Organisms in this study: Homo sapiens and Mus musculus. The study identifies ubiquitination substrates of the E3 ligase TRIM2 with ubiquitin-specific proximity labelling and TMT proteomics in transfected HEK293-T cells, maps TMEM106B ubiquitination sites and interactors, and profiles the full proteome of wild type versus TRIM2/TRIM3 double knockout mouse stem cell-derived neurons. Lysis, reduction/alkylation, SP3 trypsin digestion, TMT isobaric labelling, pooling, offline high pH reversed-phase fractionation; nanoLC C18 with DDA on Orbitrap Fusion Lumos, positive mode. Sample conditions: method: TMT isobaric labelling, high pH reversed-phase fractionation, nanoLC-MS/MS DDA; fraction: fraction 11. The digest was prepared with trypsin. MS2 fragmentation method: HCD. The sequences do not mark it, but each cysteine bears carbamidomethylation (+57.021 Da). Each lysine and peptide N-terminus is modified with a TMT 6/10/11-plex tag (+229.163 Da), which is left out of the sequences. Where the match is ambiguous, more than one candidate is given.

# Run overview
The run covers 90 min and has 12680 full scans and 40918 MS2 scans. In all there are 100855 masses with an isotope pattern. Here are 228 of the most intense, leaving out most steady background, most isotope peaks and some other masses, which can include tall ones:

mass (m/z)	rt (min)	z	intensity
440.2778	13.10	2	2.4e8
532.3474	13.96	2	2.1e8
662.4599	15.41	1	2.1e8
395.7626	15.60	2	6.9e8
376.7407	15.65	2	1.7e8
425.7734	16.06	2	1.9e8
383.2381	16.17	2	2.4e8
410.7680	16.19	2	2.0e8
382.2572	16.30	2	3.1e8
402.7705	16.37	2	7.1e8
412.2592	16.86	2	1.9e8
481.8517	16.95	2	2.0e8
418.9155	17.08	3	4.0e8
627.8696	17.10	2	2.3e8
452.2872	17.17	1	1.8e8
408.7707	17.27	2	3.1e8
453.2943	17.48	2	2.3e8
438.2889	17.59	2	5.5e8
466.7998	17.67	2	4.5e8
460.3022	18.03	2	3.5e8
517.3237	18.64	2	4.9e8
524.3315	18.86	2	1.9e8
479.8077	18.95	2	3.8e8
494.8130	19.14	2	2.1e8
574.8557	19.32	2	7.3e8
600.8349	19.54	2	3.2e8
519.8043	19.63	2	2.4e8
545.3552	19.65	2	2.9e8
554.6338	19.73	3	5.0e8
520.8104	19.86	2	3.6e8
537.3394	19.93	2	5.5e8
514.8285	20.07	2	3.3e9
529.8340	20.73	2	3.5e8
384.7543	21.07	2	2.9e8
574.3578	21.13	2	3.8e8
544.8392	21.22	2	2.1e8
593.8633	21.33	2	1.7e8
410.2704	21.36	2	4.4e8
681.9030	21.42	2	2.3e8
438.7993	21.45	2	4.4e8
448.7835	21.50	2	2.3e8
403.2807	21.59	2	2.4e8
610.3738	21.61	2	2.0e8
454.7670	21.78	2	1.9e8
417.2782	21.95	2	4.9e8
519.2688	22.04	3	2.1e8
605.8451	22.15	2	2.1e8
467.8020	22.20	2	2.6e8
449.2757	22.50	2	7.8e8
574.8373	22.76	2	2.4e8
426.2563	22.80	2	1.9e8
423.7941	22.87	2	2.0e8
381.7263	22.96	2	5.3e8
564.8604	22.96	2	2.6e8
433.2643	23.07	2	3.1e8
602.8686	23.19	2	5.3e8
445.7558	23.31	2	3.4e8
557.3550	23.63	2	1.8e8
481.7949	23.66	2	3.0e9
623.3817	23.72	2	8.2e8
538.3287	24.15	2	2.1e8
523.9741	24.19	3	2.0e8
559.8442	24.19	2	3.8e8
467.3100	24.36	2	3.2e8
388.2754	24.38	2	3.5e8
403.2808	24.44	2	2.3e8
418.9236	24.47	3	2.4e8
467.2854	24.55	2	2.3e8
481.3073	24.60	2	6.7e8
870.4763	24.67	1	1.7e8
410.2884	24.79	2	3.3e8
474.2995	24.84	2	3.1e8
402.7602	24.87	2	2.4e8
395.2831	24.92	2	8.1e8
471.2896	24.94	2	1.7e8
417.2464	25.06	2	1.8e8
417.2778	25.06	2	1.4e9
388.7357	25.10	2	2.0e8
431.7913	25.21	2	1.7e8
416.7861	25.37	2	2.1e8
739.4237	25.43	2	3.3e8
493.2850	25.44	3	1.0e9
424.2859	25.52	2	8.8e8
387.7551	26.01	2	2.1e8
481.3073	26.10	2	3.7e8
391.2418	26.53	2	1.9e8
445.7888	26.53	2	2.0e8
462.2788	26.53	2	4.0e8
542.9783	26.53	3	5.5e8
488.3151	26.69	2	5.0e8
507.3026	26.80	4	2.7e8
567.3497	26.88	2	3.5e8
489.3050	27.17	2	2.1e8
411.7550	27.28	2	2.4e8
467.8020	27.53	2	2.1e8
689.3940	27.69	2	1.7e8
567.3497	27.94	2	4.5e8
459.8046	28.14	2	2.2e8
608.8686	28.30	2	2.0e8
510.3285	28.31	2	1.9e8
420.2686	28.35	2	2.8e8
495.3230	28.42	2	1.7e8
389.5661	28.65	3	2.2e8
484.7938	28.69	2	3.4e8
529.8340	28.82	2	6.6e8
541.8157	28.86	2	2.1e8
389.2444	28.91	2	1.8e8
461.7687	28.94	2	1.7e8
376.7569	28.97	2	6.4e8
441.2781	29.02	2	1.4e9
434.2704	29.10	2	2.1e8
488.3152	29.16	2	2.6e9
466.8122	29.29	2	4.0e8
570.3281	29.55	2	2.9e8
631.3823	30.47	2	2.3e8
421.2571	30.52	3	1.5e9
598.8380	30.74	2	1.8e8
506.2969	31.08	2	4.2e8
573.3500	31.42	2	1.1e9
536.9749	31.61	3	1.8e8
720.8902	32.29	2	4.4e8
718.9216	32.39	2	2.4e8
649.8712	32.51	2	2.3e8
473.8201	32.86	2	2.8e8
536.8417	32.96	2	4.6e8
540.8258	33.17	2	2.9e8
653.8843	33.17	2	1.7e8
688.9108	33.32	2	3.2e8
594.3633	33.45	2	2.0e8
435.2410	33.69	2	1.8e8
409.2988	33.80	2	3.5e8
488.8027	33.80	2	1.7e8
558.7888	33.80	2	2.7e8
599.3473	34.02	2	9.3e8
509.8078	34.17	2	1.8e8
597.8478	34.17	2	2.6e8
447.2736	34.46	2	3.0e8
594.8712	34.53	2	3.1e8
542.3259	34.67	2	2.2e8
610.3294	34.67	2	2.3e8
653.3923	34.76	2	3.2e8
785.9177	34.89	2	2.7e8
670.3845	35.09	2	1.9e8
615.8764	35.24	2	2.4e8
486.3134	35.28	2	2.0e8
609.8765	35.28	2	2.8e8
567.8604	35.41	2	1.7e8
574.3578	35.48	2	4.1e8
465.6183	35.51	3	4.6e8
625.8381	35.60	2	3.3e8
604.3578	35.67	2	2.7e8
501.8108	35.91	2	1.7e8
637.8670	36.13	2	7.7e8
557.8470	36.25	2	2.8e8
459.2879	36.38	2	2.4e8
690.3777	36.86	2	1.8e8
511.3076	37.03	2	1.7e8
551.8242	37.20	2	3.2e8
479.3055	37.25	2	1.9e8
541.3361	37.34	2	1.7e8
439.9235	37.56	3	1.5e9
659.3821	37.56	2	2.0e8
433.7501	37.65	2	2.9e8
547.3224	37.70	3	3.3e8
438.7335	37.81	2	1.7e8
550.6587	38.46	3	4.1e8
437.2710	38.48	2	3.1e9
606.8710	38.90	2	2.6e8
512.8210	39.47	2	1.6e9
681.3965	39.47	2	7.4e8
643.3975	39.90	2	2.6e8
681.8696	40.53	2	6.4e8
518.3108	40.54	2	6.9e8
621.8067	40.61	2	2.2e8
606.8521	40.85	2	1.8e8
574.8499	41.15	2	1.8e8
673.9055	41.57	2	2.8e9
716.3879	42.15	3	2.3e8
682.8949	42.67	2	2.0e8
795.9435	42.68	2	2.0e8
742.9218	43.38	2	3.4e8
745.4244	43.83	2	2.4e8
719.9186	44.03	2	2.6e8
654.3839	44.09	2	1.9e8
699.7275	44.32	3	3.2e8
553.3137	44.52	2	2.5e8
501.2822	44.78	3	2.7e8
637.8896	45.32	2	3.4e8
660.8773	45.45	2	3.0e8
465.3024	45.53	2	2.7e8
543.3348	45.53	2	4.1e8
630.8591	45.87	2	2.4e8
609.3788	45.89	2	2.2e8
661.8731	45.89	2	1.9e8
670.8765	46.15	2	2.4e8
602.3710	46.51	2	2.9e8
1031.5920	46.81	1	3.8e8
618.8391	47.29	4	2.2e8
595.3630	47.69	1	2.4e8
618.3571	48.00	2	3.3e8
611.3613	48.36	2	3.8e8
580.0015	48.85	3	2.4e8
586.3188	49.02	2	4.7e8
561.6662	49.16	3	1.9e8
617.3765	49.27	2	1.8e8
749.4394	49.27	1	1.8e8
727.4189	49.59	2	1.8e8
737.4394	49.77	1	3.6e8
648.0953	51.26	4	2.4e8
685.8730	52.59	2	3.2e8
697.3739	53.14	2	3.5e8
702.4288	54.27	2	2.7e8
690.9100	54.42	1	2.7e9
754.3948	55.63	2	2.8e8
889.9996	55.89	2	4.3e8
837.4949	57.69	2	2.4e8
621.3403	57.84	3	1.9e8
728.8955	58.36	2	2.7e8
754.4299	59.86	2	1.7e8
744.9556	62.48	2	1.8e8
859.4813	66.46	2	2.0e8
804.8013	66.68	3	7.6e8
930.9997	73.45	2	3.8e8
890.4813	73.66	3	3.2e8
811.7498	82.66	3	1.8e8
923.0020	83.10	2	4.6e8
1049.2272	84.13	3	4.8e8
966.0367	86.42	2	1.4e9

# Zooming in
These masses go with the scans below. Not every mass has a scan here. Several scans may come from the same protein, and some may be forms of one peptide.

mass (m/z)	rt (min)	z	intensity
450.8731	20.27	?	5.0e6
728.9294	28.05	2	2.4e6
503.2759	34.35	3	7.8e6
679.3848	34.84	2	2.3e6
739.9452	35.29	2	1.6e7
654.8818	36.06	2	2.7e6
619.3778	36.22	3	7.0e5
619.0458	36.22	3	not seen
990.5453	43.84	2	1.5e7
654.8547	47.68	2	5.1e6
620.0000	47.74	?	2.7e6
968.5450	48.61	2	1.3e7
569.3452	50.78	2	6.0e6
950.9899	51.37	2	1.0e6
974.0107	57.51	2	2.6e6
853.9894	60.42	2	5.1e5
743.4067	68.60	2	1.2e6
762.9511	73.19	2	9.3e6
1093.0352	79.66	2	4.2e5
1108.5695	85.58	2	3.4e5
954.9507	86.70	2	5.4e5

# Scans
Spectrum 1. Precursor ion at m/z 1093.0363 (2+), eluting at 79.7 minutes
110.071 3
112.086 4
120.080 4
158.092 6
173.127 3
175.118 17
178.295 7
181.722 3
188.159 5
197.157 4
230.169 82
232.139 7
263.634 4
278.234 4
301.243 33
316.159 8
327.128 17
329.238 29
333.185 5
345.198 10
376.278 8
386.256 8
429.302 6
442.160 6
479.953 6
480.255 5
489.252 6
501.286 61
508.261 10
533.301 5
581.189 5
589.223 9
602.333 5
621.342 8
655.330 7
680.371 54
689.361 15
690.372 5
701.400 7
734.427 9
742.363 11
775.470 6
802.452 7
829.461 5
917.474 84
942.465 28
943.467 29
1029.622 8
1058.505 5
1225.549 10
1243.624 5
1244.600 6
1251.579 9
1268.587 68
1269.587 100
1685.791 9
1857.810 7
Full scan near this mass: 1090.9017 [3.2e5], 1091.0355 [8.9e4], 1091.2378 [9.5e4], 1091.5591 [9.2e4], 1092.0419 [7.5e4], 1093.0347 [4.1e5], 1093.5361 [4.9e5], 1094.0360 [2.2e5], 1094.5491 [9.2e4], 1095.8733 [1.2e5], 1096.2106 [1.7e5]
Candidates:
#1 VGDTSLDPNDFDFTVTGR, probability 99%
Source protein: Methyl-CpG-binding protein 2 (Mecp2, Q9Z2D6)
Fragment annotation: imm R-NH3 (112.086), imm F (120.080), y1-NH3 (158.092), y1 (175.118), cleaved tag (230.169), y2 (232.139), a1 (301.243), y3-NH3 (316.159), int DPN (327.128), b1 (329.238), y3 (333.185), b2 (386.256), b3 (501.286), y5 (533.301), int PNDFD (589.223), b4 (602.333), y6 (680.371), b5 (689.361), b6 (802.452), b7 (917.474), y8 (942.465), y8 isotope (943.467), y11 (1268.587), y11 isotope (1269.587)

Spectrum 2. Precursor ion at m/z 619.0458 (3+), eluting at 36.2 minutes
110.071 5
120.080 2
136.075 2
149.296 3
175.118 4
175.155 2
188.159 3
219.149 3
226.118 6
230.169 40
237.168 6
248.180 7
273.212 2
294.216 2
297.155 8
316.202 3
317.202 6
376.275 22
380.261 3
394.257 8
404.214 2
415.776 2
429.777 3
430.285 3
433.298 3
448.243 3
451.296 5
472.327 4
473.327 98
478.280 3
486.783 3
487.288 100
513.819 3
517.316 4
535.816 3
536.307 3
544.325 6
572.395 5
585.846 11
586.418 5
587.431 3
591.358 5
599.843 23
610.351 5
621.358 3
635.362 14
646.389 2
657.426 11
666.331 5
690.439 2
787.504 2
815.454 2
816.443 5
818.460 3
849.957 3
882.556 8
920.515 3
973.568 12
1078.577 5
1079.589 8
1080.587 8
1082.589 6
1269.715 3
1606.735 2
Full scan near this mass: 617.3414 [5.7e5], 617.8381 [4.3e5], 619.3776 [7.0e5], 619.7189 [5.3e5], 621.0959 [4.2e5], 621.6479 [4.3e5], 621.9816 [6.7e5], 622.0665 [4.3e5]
Candidates:
#1 KAEADPQAIPK, probability 99%
Source protein: Methyl-CpG-binding protein 2 (Mecp2, Q9Z2D6)
Fragment annotation: int PQ (226.118), cleaved tag (230.169), y2^2 (237.168), b1^2 (294.216), int PQA (297.155), y1 (376.275), b3^2 (394.257), b4^2 (429.777), y2 (473.327), b5-H2O^2 (478.280), b5^2 (487.288), b6^2 (535.816), b1 (587.431), b7^2 (599.843), b8^2 (635.362), b3 (787.504), y6 (882.556), b5 (973.568), b8 (1269.715)

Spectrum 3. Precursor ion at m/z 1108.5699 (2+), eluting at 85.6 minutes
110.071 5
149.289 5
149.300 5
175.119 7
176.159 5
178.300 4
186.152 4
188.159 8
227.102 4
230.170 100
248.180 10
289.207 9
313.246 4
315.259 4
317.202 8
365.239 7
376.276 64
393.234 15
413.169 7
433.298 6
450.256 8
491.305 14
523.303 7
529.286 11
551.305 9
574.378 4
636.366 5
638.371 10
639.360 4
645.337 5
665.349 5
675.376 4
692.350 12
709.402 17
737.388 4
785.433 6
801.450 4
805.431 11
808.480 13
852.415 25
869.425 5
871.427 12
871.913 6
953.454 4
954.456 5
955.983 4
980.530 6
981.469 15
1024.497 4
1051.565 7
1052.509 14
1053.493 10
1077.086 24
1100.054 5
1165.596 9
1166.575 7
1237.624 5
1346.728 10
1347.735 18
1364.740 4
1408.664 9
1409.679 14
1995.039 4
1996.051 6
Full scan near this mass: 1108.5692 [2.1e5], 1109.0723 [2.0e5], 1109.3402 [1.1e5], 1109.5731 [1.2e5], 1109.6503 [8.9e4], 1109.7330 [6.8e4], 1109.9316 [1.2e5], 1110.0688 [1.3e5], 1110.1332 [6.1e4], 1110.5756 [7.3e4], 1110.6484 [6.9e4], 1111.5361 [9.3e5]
Candidates:
#1 YGTWDEALAGDVAFDK, probability 99%
Source protein: Zinc finger protein 516 (Znf516, Q7TSH3)
Fragment annotation: cleaved tag (230.170), a1 (365.239), y1 (376.276), b1 (393.234), b2 (450.256), y2 (491.305), a3 (523.303), b3 (551.305), y3 (638.371), y4 (709.402), b4 (737.388), y5 (808.480), b5 (852.415), y7 (980.530), b6 (981.469), a7 (1024.497), y8 (1051.565), b7 (1052.509), p-NH3^2 (1100.054), b8 (1165.596), y11-H2O (1346.728), y11 (1364.740), b11 (1408.664), b11 isotope (1409.679)

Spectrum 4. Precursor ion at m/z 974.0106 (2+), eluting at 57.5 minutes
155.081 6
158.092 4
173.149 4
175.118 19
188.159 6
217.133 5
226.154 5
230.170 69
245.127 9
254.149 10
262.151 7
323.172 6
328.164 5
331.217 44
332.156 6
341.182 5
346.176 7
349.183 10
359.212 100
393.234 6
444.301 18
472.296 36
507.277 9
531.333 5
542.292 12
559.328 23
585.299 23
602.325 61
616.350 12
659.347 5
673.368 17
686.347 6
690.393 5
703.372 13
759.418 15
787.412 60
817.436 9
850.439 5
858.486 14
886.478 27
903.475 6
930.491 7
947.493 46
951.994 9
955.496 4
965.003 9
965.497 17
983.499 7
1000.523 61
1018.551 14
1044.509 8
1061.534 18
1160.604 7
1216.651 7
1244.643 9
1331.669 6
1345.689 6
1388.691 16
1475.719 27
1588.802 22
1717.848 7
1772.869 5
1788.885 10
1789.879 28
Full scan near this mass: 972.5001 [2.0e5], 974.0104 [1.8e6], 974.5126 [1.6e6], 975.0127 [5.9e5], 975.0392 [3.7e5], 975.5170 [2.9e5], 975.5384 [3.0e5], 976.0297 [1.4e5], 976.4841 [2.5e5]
Candidates:
#1 EISGGNVNPFTPGVSSR, probability 99%
Source protein: HEAT repeat-containing protein 5B (Heatr5b, Q8C547)
Fragment annotation: int PG (155.081), y1-NH3 (158.092), y1 (175.118), cleaved tag (230.170), y2-NH3 (245.127), int PGV (254.149), y2 (262.151), int NVN (328.164), a1 (331.217), y3-NH3 (332.156), int PGVS (341.182), int PFT (346.176), y3 (349.183), b1 (359.212), a2 (444.301), b2 (472.296), a3 (531.333), b3 (559.328), y6-NH3 (585.299), y6 (602.325), b4 (616.350), b5 (673.368), y7-NH3 (686.347), y7 (703.372), a6 (759.418), b6 (787.412), y8 (850.439), a7 (858.486), b7 (886.478), y9 (947.493), p-H2O^2 (965.003), p-NH3^2 (965.497), b8-NH3 (983.499), b8 (1000.523), y10-NH3 (1044.509), y10 (1061.534), y11 (1160.604), a10 (1216.651), b10 (1244.643), y13 (1331.669), b11 (1345.689), y14 (1388.691), y15 (1475.719), y16 (1588.802)

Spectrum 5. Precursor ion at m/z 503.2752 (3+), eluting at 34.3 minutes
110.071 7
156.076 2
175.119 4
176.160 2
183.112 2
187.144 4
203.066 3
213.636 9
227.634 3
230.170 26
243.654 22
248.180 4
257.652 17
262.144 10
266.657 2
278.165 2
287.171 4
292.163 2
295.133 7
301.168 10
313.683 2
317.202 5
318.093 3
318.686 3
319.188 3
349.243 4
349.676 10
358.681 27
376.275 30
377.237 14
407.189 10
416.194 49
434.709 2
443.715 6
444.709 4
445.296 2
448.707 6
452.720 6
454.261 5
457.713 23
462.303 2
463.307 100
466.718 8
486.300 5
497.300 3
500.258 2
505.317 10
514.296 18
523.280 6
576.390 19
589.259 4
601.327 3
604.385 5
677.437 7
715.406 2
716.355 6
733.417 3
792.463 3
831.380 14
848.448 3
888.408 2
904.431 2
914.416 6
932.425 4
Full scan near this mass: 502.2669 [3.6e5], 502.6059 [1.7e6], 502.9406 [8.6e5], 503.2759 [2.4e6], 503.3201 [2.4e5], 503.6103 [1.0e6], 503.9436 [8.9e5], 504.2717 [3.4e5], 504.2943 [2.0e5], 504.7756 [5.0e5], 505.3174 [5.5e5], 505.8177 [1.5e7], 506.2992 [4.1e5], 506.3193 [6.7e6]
Candidates:
#1 FHSDDTISK, probability 99%
Source protein: Bone morphogenetic protein 1 (Bmp1, P98063)
Fragment annotation: imm H (110.071), int SD (203.066), cleaved tag (230.170), b2^2 (257.652), b3-H2O^2 (292.163), b3^2 (301.168), int SDD (318.093), a1 (349.243), b4-H2O^2 (349.676), b4^2 (358.681), y1 (376.275), b1 (377.237), b5-H2O^2 (407.189), b5^2 (416.194), y2-H2O (445.296), b6-H2O^2 (457.713), y2 (463.307), b6^2 (466.718), a2 (486.300), b2 (514.296), y3 (576.390), b3 (601.327), y4 (677.437), b4 (716.355), y5 (792.463), b5 (831.380), a6 (904.431), b6-H2O (914.416), b6 (932.425)

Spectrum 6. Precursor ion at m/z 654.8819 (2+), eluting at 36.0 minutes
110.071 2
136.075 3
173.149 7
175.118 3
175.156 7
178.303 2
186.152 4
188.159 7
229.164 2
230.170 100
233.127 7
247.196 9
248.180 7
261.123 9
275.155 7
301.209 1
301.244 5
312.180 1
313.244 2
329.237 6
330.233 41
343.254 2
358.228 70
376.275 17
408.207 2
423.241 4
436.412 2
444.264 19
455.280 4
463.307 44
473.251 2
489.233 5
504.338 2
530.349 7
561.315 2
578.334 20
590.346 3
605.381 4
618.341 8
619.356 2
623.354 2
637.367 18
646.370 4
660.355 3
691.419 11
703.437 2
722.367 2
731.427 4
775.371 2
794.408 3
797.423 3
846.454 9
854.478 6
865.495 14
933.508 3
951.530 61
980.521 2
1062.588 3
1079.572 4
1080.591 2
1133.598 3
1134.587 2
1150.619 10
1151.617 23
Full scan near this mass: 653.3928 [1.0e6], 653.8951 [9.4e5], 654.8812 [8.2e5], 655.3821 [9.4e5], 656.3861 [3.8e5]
Candidates:
#1 QPYIDSK, probability 99%
Source protein: Inactive dipeptidyl peptidase 10 (Dpp10, Q6NXK7)
Fragment annotation: imm Y (136.075), cleaved tag (230.170), int PY-CO (233.127), int PY (261.123), a1 (330.233), b1 (358.228), y1 (376.275), b2 (455.280), y2 (463.307), int PYID (489.233), y3 (578.334), a3 (590.346), b3 (618.341), p-NH3^2 (646.370), y4 (691.419), a4 (703.437), b4 (731.427), b5 (846.454), y5 (854.478), y6 (951.530)

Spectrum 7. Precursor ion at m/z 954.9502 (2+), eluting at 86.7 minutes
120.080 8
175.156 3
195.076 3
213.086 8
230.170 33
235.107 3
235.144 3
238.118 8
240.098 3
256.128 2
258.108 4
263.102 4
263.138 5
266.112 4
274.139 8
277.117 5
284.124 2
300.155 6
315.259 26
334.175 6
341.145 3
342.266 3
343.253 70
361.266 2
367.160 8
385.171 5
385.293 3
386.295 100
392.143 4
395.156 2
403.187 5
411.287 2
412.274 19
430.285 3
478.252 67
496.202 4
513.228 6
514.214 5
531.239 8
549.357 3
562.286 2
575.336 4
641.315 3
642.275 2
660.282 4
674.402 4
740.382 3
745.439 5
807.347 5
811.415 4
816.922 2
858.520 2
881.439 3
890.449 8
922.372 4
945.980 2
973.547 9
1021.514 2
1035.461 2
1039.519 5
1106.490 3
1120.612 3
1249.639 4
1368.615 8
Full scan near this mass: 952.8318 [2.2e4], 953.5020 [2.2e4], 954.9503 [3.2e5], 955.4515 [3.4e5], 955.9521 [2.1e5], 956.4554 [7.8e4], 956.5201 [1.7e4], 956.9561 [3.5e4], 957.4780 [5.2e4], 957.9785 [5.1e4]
Candidates: no peptide assigned

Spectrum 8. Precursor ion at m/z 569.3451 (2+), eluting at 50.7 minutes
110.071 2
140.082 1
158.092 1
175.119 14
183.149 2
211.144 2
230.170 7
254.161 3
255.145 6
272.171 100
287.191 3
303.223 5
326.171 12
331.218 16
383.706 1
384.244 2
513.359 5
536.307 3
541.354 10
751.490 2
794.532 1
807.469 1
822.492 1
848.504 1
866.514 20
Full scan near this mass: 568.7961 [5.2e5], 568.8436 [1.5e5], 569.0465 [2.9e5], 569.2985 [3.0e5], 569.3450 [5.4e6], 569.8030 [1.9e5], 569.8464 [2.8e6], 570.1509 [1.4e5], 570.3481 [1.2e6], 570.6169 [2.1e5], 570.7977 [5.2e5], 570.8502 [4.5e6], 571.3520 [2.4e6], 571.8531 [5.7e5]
Candidates:
#1 TPLPIDPR, probability 98%
Source protein: Peroxidasin homolog (Pxdn, Q3UQ28)
Fragment annotation: y1-NH3 (158.092), y1 (175.119), int PL-CO (183.149), int PL (211.144), cleaved tag (230.170), y2-H2O (254.161), y2-NH3 (255.145), y2 (272.171), a1 (303.223), int PID (326.171), b1 (331.218), a3 (513.359), int PLPID (536.307), b3 (541.354), b5 (751.490), y7 (807.469), b6-H2O (848.504), b6 (866.514)

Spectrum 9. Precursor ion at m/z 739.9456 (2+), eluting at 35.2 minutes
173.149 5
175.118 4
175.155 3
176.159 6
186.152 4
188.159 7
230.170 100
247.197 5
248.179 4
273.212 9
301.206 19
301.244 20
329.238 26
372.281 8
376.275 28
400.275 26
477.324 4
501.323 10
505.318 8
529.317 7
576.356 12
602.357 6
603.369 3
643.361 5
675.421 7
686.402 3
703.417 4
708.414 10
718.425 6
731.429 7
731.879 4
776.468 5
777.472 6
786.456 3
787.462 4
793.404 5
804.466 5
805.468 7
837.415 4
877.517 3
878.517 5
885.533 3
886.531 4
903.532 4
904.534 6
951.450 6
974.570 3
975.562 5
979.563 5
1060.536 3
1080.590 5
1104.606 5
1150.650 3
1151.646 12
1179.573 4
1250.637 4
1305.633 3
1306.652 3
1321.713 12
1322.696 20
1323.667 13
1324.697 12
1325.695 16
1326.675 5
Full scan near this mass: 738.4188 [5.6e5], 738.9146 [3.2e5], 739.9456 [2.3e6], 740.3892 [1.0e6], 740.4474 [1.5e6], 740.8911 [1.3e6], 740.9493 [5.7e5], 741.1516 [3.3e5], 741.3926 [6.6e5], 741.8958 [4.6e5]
Candidates:
#1 VATTTTVAEK, probability 99%
Source protein: Methyl-CpG-binding protein 2 (Mecp2, Q9Z2D6)
Fragment annotation: cleaved tag (230.170), a1 (301.244), b1 (329.238), a2 (372.281), y1 (376.275), b2 (400.275), b3 (501.323), y2 (505.318), y3 (576.356), y4 (675.421), b5 (703.417), p-NH3^2 (731.429), y5 (776.468), b6-H2O (786.456), b6 (804.466), y6 (877.517), b7 (903.532), b8 (974.570), y9 (1150.650)

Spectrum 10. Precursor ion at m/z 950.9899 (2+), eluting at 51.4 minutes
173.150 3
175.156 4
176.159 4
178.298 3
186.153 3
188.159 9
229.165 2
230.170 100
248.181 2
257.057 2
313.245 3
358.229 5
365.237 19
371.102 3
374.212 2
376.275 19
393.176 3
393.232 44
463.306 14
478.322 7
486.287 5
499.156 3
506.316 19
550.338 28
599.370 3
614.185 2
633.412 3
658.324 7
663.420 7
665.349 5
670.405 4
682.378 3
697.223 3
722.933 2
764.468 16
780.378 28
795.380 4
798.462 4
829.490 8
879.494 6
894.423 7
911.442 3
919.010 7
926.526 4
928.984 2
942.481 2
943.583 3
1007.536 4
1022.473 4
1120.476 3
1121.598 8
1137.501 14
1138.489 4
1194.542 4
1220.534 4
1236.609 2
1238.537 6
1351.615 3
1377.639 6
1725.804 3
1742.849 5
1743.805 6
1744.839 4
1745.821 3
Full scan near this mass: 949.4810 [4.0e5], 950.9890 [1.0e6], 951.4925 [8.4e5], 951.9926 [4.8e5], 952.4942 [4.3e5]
Candidates: not identified

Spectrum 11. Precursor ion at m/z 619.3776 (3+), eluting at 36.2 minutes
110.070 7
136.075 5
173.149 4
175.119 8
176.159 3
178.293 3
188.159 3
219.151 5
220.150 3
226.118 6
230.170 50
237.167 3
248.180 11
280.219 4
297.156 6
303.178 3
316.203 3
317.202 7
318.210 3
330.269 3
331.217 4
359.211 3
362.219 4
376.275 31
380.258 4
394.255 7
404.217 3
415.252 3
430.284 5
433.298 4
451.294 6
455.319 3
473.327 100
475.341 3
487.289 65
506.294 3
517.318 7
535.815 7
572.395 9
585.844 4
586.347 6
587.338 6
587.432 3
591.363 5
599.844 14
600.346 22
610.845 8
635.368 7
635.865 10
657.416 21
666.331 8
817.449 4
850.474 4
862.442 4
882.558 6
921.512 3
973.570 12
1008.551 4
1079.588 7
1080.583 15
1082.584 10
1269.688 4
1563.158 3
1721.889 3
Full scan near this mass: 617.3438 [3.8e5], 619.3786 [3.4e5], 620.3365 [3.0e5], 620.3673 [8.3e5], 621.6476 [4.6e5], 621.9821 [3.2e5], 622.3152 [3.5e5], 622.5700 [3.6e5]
Candidates:
#1 KAEADPQAIPK selected as M+1, probability 90%
Source protein: Methyl-CpG-binding protein 2 (Mecp2, Q9Z2D6)
Fragment annotation: int PQ (226.118), cleaved tag (230.170), y2^2 (237.167), int PQA (297.156), y1 (376.275), b3^2 (394.255), y2-H2O (455.319), y2 (473.327), b5^2 (487.289), b6^2 (535.815), b1 (587.432), b7^2 (599.844), b7^2 isotope (600.346), b8^2 (635.368), b8^2 isotope (635.865), y6 (882.558), b5 (973.570)

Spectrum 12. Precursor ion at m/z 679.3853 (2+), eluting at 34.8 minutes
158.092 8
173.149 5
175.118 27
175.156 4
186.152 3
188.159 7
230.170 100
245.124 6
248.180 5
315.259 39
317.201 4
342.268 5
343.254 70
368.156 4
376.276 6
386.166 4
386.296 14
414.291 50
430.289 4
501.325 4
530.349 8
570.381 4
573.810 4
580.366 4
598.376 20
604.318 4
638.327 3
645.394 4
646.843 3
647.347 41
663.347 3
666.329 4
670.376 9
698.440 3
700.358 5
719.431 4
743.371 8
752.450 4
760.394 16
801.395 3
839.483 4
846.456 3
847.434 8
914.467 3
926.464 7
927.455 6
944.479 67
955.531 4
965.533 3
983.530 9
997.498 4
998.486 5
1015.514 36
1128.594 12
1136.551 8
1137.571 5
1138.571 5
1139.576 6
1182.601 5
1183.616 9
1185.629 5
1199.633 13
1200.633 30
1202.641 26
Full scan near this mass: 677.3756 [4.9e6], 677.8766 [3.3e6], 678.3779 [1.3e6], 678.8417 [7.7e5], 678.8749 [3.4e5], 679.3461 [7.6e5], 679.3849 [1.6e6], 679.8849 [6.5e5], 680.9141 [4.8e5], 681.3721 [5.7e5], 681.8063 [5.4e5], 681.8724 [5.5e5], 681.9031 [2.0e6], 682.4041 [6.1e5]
Candidates:
#1 LAPSPGSGSLSR, probability 99%
Source protein: Zinc finger protein 516 (Znf516, Q7TSH3)
Fragment annotation: y1-NH3 (158.092), y1 (175.118), cleaved tag (230.170), y2-NH3 (245.124), a1 (315.259), b1 (343.254), int PGSGS (386.166), a2 (386.296), b2 (414.291), a4 (570.381), b4-H2O (580.366), b4 (598.376), y7 (663.347), p-H2O^2 (670.376), y8-NH3 (743.371), b6 (752.450), y8 (760.394), b7 (839.483), y9 (847.434), y10-H2O (926.464), y10-NH3 (927.455), y10 (944.479), b9-H2O (965.533), b9 (983.530), y11-H2O (997.498), y11-NH3 (998.486), y11 (1015.514)

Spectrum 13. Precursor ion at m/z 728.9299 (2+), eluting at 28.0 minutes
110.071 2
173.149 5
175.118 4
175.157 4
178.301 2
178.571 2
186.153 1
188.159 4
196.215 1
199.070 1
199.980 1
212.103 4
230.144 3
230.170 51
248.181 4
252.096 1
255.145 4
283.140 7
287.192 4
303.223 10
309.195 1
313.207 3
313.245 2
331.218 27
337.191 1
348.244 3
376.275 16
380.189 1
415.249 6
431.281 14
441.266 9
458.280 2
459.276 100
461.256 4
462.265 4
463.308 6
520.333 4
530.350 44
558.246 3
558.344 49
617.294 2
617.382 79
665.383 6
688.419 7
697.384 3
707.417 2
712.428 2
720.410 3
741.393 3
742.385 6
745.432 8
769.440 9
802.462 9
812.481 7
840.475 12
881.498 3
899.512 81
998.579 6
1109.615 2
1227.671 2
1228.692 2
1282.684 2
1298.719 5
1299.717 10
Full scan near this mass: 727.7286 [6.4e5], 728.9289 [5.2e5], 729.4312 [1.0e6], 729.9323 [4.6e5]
Candidates:
#1 TQVPGGAPGSK, probability 99%
Source protein: Zinc finger protein 516 (Znf516, Q7TSH3)
Fragment annotation: int PGG (212.103), cleaved tag (230.170), int PGGA (283.140), a1 (303.223), b1 (331.218), y1 (376.275), a2 (431.281), b2-H2O (441.266), b2 (459.276), y2 (463.308), y3 (520.333), a3 (530.350), b3 (558.344), y4 (617.382), y5 (688.419), p-NH3^2 (720.410), b6 (769.440), y7 (802.462), a7 (812.481), b7 (840.475), y8-H2O (881.498), y8 (899.512), y9 (998.579), y10-NH3 (1109.615)

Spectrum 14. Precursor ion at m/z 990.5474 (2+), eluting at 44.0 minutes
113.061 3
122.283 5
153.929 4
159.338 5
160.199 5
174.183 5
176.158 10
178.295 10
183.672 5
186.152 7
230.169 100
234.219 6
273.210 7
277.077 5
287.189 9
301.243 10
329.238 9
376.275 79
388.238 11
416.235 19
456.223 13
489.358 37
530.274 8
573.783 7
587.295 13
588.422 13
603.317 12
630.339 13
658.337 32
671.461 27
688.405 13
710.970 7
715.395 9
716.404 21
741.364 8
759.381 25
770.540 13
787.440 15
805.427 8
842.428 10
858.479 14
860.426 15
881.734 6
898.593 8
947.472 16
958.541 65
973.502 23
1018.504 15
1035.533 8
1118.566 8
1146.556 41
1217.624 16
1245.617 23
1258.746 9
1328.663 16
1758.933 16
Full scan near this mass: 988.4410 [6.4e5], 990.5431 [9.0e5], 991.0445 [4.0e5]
Candidates:
#1 GEGGGATTSAQVM[Oxidation]VIK, probability 99%
Source protein: Methyl-CpG-binding protein 2 (Mecp2, Q9Z2D6)
Fragment annotation: cleaved tag (230.169), b1 (287.189), y1 (376.275), a2 (388.238), b2 (416.235), y2 (489.358), b4 (530.274), b5 (587.295), y3 (588.422), a6 (630.339), b6 (658.337), y4-CH4SO (671.461), y11-H2O^2 (688.405), b7-H2O (741.364), b7 (759.381), b8-H2O (842.428), b8 (860.426), y6-CH4SO (898.593), b9 (947.472), p-CH4SO^2 (958.541), b10 (1018.504), a11 (1118.566), b11 (1146.556), a12 (1217.624), b12 (1245.617), y10-CH4SO (1258.746), b13-CH4SO (1328.663)

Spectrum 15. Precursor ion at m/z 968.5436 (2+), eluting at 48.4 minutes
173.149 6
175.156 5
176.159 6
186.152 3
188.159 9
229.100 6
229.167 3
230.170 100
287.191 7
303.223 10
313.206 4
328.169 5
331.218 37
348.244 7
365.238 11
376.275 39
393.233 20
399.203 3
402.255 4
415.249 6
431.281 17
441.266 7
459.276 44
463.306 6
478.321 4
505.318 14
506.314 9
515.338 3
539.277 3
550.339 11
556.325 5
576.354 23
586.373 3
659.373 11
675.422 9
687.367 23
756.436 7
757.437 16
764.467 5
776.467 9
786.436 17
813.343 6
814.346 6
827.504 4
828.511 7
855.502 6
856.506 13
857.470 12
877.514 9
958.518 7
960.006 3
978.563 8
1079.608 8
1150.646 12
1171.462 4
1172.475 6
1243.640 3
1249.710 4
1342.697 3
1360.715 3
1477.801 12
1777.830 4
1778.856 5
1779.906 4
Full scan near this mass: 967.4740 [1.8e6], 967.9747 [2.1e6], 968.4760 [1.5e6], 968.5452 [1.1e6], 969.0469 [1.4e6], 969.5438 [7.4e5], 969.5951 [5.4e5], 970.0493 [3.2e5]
Compared with scan 9, this peptide measures about 457.20 Da heavier. The peaks in common include scan 9's y1, y2, y3, y4, y5, y6 and y9. Moved by the same mass: scan 9's b1 to 786.436 (b5 here), b2 to 857.470 (b6 here), b3 to 958.518 (b7 here), b7 to 1360.715 (b11 here).
Candidates:
#1 TQPMVATTTTVAEK, probability 99%
Source protein: Methyl-CpG-binding protein 2 (Mecp2, Q9Z2D6)
Fragment annotation: int PM (229.100), cleaved tag (230.170), a1 (303.223), int PMV (328.169), b1 (331.218), y1 (376.275), int PMVA (399.203), a2 (431.281), b2-H2O (441.266), b2 (459.276), y2 (505.318), b3 (556.325), y3 (576.354), a4 (659.373), y4 (675.422), b4 (687.367), y5 (776.467), b5 (786.436), b6 (857.470), y6 (877.514), b7 (958.518), y7 (978.563), y8 (1079.608), y9 (1150.646), b10-H2O (1243.640), y10 (1249.710), b11 (1360.715), y12 (1477.801)

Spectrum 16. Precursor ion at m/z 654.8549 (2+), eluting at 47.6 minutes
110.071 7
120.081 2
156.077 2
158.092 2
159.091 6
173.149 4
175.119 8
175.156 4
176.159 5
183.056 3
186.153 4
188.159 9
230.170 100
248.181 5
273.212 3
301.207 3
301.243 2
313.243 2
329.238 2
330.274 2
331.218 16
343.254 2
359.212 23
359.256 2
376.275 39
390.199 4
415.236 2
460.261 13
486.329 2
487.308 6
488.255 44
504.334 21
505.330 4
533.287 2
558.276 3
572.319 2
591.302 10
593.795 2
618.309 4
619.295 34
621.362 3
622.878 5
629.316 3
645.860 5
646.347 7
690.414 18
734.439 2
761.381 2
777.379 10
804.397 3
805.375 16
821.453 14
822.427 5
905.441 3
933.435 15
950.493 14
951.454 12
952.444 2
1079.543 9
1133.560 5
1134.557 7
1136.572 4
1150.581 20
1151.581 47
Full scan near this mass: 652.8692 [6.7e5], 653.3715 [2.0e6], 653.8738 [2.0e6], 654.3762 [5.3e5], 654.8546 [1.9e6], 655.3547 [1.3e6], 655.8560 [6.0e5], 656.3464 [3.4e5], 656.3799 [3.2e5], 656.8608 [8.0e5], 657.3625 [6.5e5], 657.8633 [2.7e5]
Candidates:
#1 EESETQK, probability 75%
#2 something unlisted, probability 25%
Fragment annotation: cleaved tag (230.170), a1 (331.218), b1 (359.212), y1 (376.275), a2 (460.261), y2-NH3 (487.308), b2 (488.255), y2 (504.334), p-NH3^2 (646.347), a5 (777.379), b5 (805.375), y5 (821.453), a6 (905.441), b6 (933.435), y6 (950.493)

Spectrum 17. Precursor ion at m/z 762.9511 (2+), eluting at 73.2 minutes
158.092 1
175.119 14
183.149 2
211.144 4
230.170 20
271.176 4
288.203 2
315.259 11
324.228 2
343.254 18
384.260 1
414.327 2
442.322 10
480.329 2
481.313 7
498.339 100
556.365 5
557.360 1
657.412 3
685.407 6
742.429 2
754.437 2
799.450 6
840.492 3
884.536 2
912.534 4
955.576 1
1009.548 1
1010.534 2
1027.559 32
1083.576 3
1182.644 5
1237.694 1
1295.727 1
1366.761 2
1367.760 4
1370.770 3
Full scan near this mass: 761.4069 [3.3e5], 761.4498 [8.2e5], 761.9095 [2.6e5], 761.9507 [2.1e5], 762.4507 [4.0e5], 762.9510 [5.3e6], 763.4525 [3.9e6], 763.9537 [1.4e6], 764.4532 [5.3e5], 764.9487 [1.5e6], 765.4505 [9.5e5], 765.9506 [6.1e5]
Candidates:
#1 IVNEGGIDPLLR, probability 99%
Source protein: Peroxidasin homolog (Pxdn, Q3UQ28)
Fragment annotation: y1-NH3 (158.092), y1 (175.119), int PL-CO (183.149), int PL (211.144), cleaved tag (230.170), y2-NH3 (271.176), y2 (288.203), a1 (315.259), int PLL (324.228), b1 (343.254), y3-NH3 (384.260), a2 (414.327), b2 (442.322), y4-H2O (480.329), y4-NH3 (481.313), y4 (498.339), b3 (556.365), a4 (657.412), b4 (685.407), b5 (742.429), p-NH3^2 (754.437), b6 (799.450), y8 (840.492), a7 (884.536), b7 (912.534), b8-H2O (1009.548), b8-NH3 (1010.534), b8 (1027.559), y10 (1083.576), y11 (1182.644), b10 (1237.694)

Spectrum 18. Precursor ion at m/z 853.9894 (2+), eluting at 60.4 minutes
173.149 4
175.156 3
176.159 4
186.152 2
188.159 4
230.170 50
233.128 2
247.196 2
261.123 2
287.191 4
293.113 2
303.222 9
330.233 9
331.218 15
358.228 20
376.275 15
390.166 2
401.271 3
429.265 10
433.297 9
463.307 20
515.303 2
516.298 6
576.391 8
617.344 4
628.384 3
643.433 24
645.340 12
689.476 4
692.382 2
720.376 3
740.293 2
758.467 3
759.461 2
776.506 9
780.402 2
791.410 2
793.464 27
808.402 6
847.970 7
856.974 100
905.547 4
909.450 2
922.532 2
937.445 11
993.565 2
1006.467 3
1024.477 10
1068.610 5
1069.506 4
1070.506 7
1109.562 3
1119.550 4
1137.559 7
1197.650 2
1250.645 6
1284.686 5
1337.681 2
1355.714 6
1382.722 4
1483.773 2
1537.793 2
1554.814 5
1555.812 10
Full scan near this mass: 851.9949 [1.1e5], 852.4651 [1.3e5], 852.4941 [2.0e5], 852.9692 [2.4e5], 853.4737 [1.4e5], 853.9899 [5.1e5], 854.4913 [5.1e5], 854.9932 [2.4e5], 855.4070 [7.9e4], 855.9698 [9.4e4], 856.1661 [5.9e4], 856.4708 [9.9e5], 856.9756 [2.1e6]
Candidates: no peptide assigned

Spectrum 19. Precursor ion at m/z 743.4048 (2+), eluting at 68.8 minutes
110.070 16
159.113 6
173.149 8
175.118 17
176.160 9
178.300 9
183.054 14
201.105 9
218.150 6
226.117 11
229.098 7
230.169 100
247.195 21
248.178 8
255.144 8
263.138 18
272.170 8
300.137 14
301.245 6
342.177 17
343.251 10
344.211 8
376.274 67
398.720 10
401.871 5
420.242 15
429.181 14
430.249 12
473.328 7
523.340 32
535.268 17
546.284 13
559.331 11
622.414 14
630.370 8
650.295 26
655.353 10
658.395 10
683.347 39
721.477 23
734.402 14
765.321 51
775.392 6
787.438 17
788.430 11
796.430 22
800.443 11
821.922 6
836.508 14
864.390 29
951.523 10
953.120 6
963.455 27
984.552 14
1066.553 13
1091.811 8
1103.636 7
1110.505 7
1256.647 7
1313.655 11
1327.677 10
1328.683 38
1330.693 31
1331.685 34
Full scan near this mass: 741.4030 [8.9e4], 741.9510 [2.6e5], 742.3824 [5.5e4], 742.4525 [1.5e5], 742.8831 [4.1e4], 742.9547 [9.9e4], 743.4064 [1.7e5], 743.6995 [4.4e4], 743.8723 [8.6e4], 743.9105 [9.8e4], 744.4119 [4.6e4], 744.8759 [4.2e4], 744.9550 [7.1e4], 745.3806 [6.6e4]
Candidates:
#1 W[Trp->Kynurenin]DDDVVFK, probability 90%
Source protein: Spliceosome-associated protein CWC15 homolog (Cwc15, Q9JHS9)
Fragment annotation: cleaved tag (230.169), y1 (376.274), b1 (420.242), y2 (523.340), b2 (535.268), y3 (622.414), b3 (650.295), y4 (721.477), b4 (765.321), y5 (836.508), b5 (864.390), y6 (951.523), b6 (963.455), y7 (1066.553)

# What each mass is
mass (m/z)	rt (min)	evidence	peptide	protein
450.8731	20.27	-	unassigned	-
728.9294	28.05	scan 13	TQVPGGAPGSK	Znf516
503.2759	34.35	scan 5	FHSDDTISK	Bmp1
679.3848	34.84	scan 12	LAPSPGSGSLSR	Znf516
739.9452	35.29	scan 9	VATTTTVAEK	Mecp2
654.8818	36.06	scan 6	QPYIDSK	Dpp10
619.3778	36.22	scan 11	KAEADPQAIPK selected as M+1	Mecp2
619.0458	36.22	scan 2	KAEADPQAIPK	Mecp2
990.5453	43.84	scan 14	GEGGGATTSAQVM[Oxidation]VIK	Mecp2
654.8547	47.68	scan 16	EESETQK (uncertain)	-
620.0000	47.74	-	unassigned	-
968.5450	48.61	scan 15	TQPMVATTTTVAEK	Mecp2
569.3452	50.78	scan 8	TPLPIDPR	Pxdn
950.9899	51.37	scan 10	unassigned	-
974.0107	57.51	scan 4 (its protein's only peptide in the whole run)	EISGGNVNPFTPGVSSR	Heatr5b (rests on one peptide)
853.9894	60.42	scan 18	unassigned	-
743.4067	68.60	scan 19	W[Trp->Kynurenin]DDDVVFK	Cwc15
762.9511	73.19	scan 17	IVNEGGIDPLLR	Pxdn
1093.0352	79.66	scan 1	VGDTSLDPNDFDFTVTGR	Mecp2
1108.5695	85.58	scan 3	YGTWDEALAGDVAFDK	Znf516
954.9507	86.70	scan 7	unassigned	-

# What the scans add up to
- Scans 1, 2, 9, 11, 14 and 15: 5 peptides of Methyl-CpG-binding protein 2 (Mecp2, Q9Z2D6). These scans cover residues 145-162, 234-249, 256-266 and 434-447 of its 484 residues.
- Scans 3, 12 and 13: 3 peptides of Zinc finger protein 516 (Znf516, Q7TSH3). These scans cover residues 425-440, 831-841 and 909-920 of its 1157 residues.
- Scans 8 and 17: 2 peptides of Peroxidasin homolog (Pxdn, Q3UQ28). These scans cover residues 378-385 and 1105-1116 of its 1475 residues.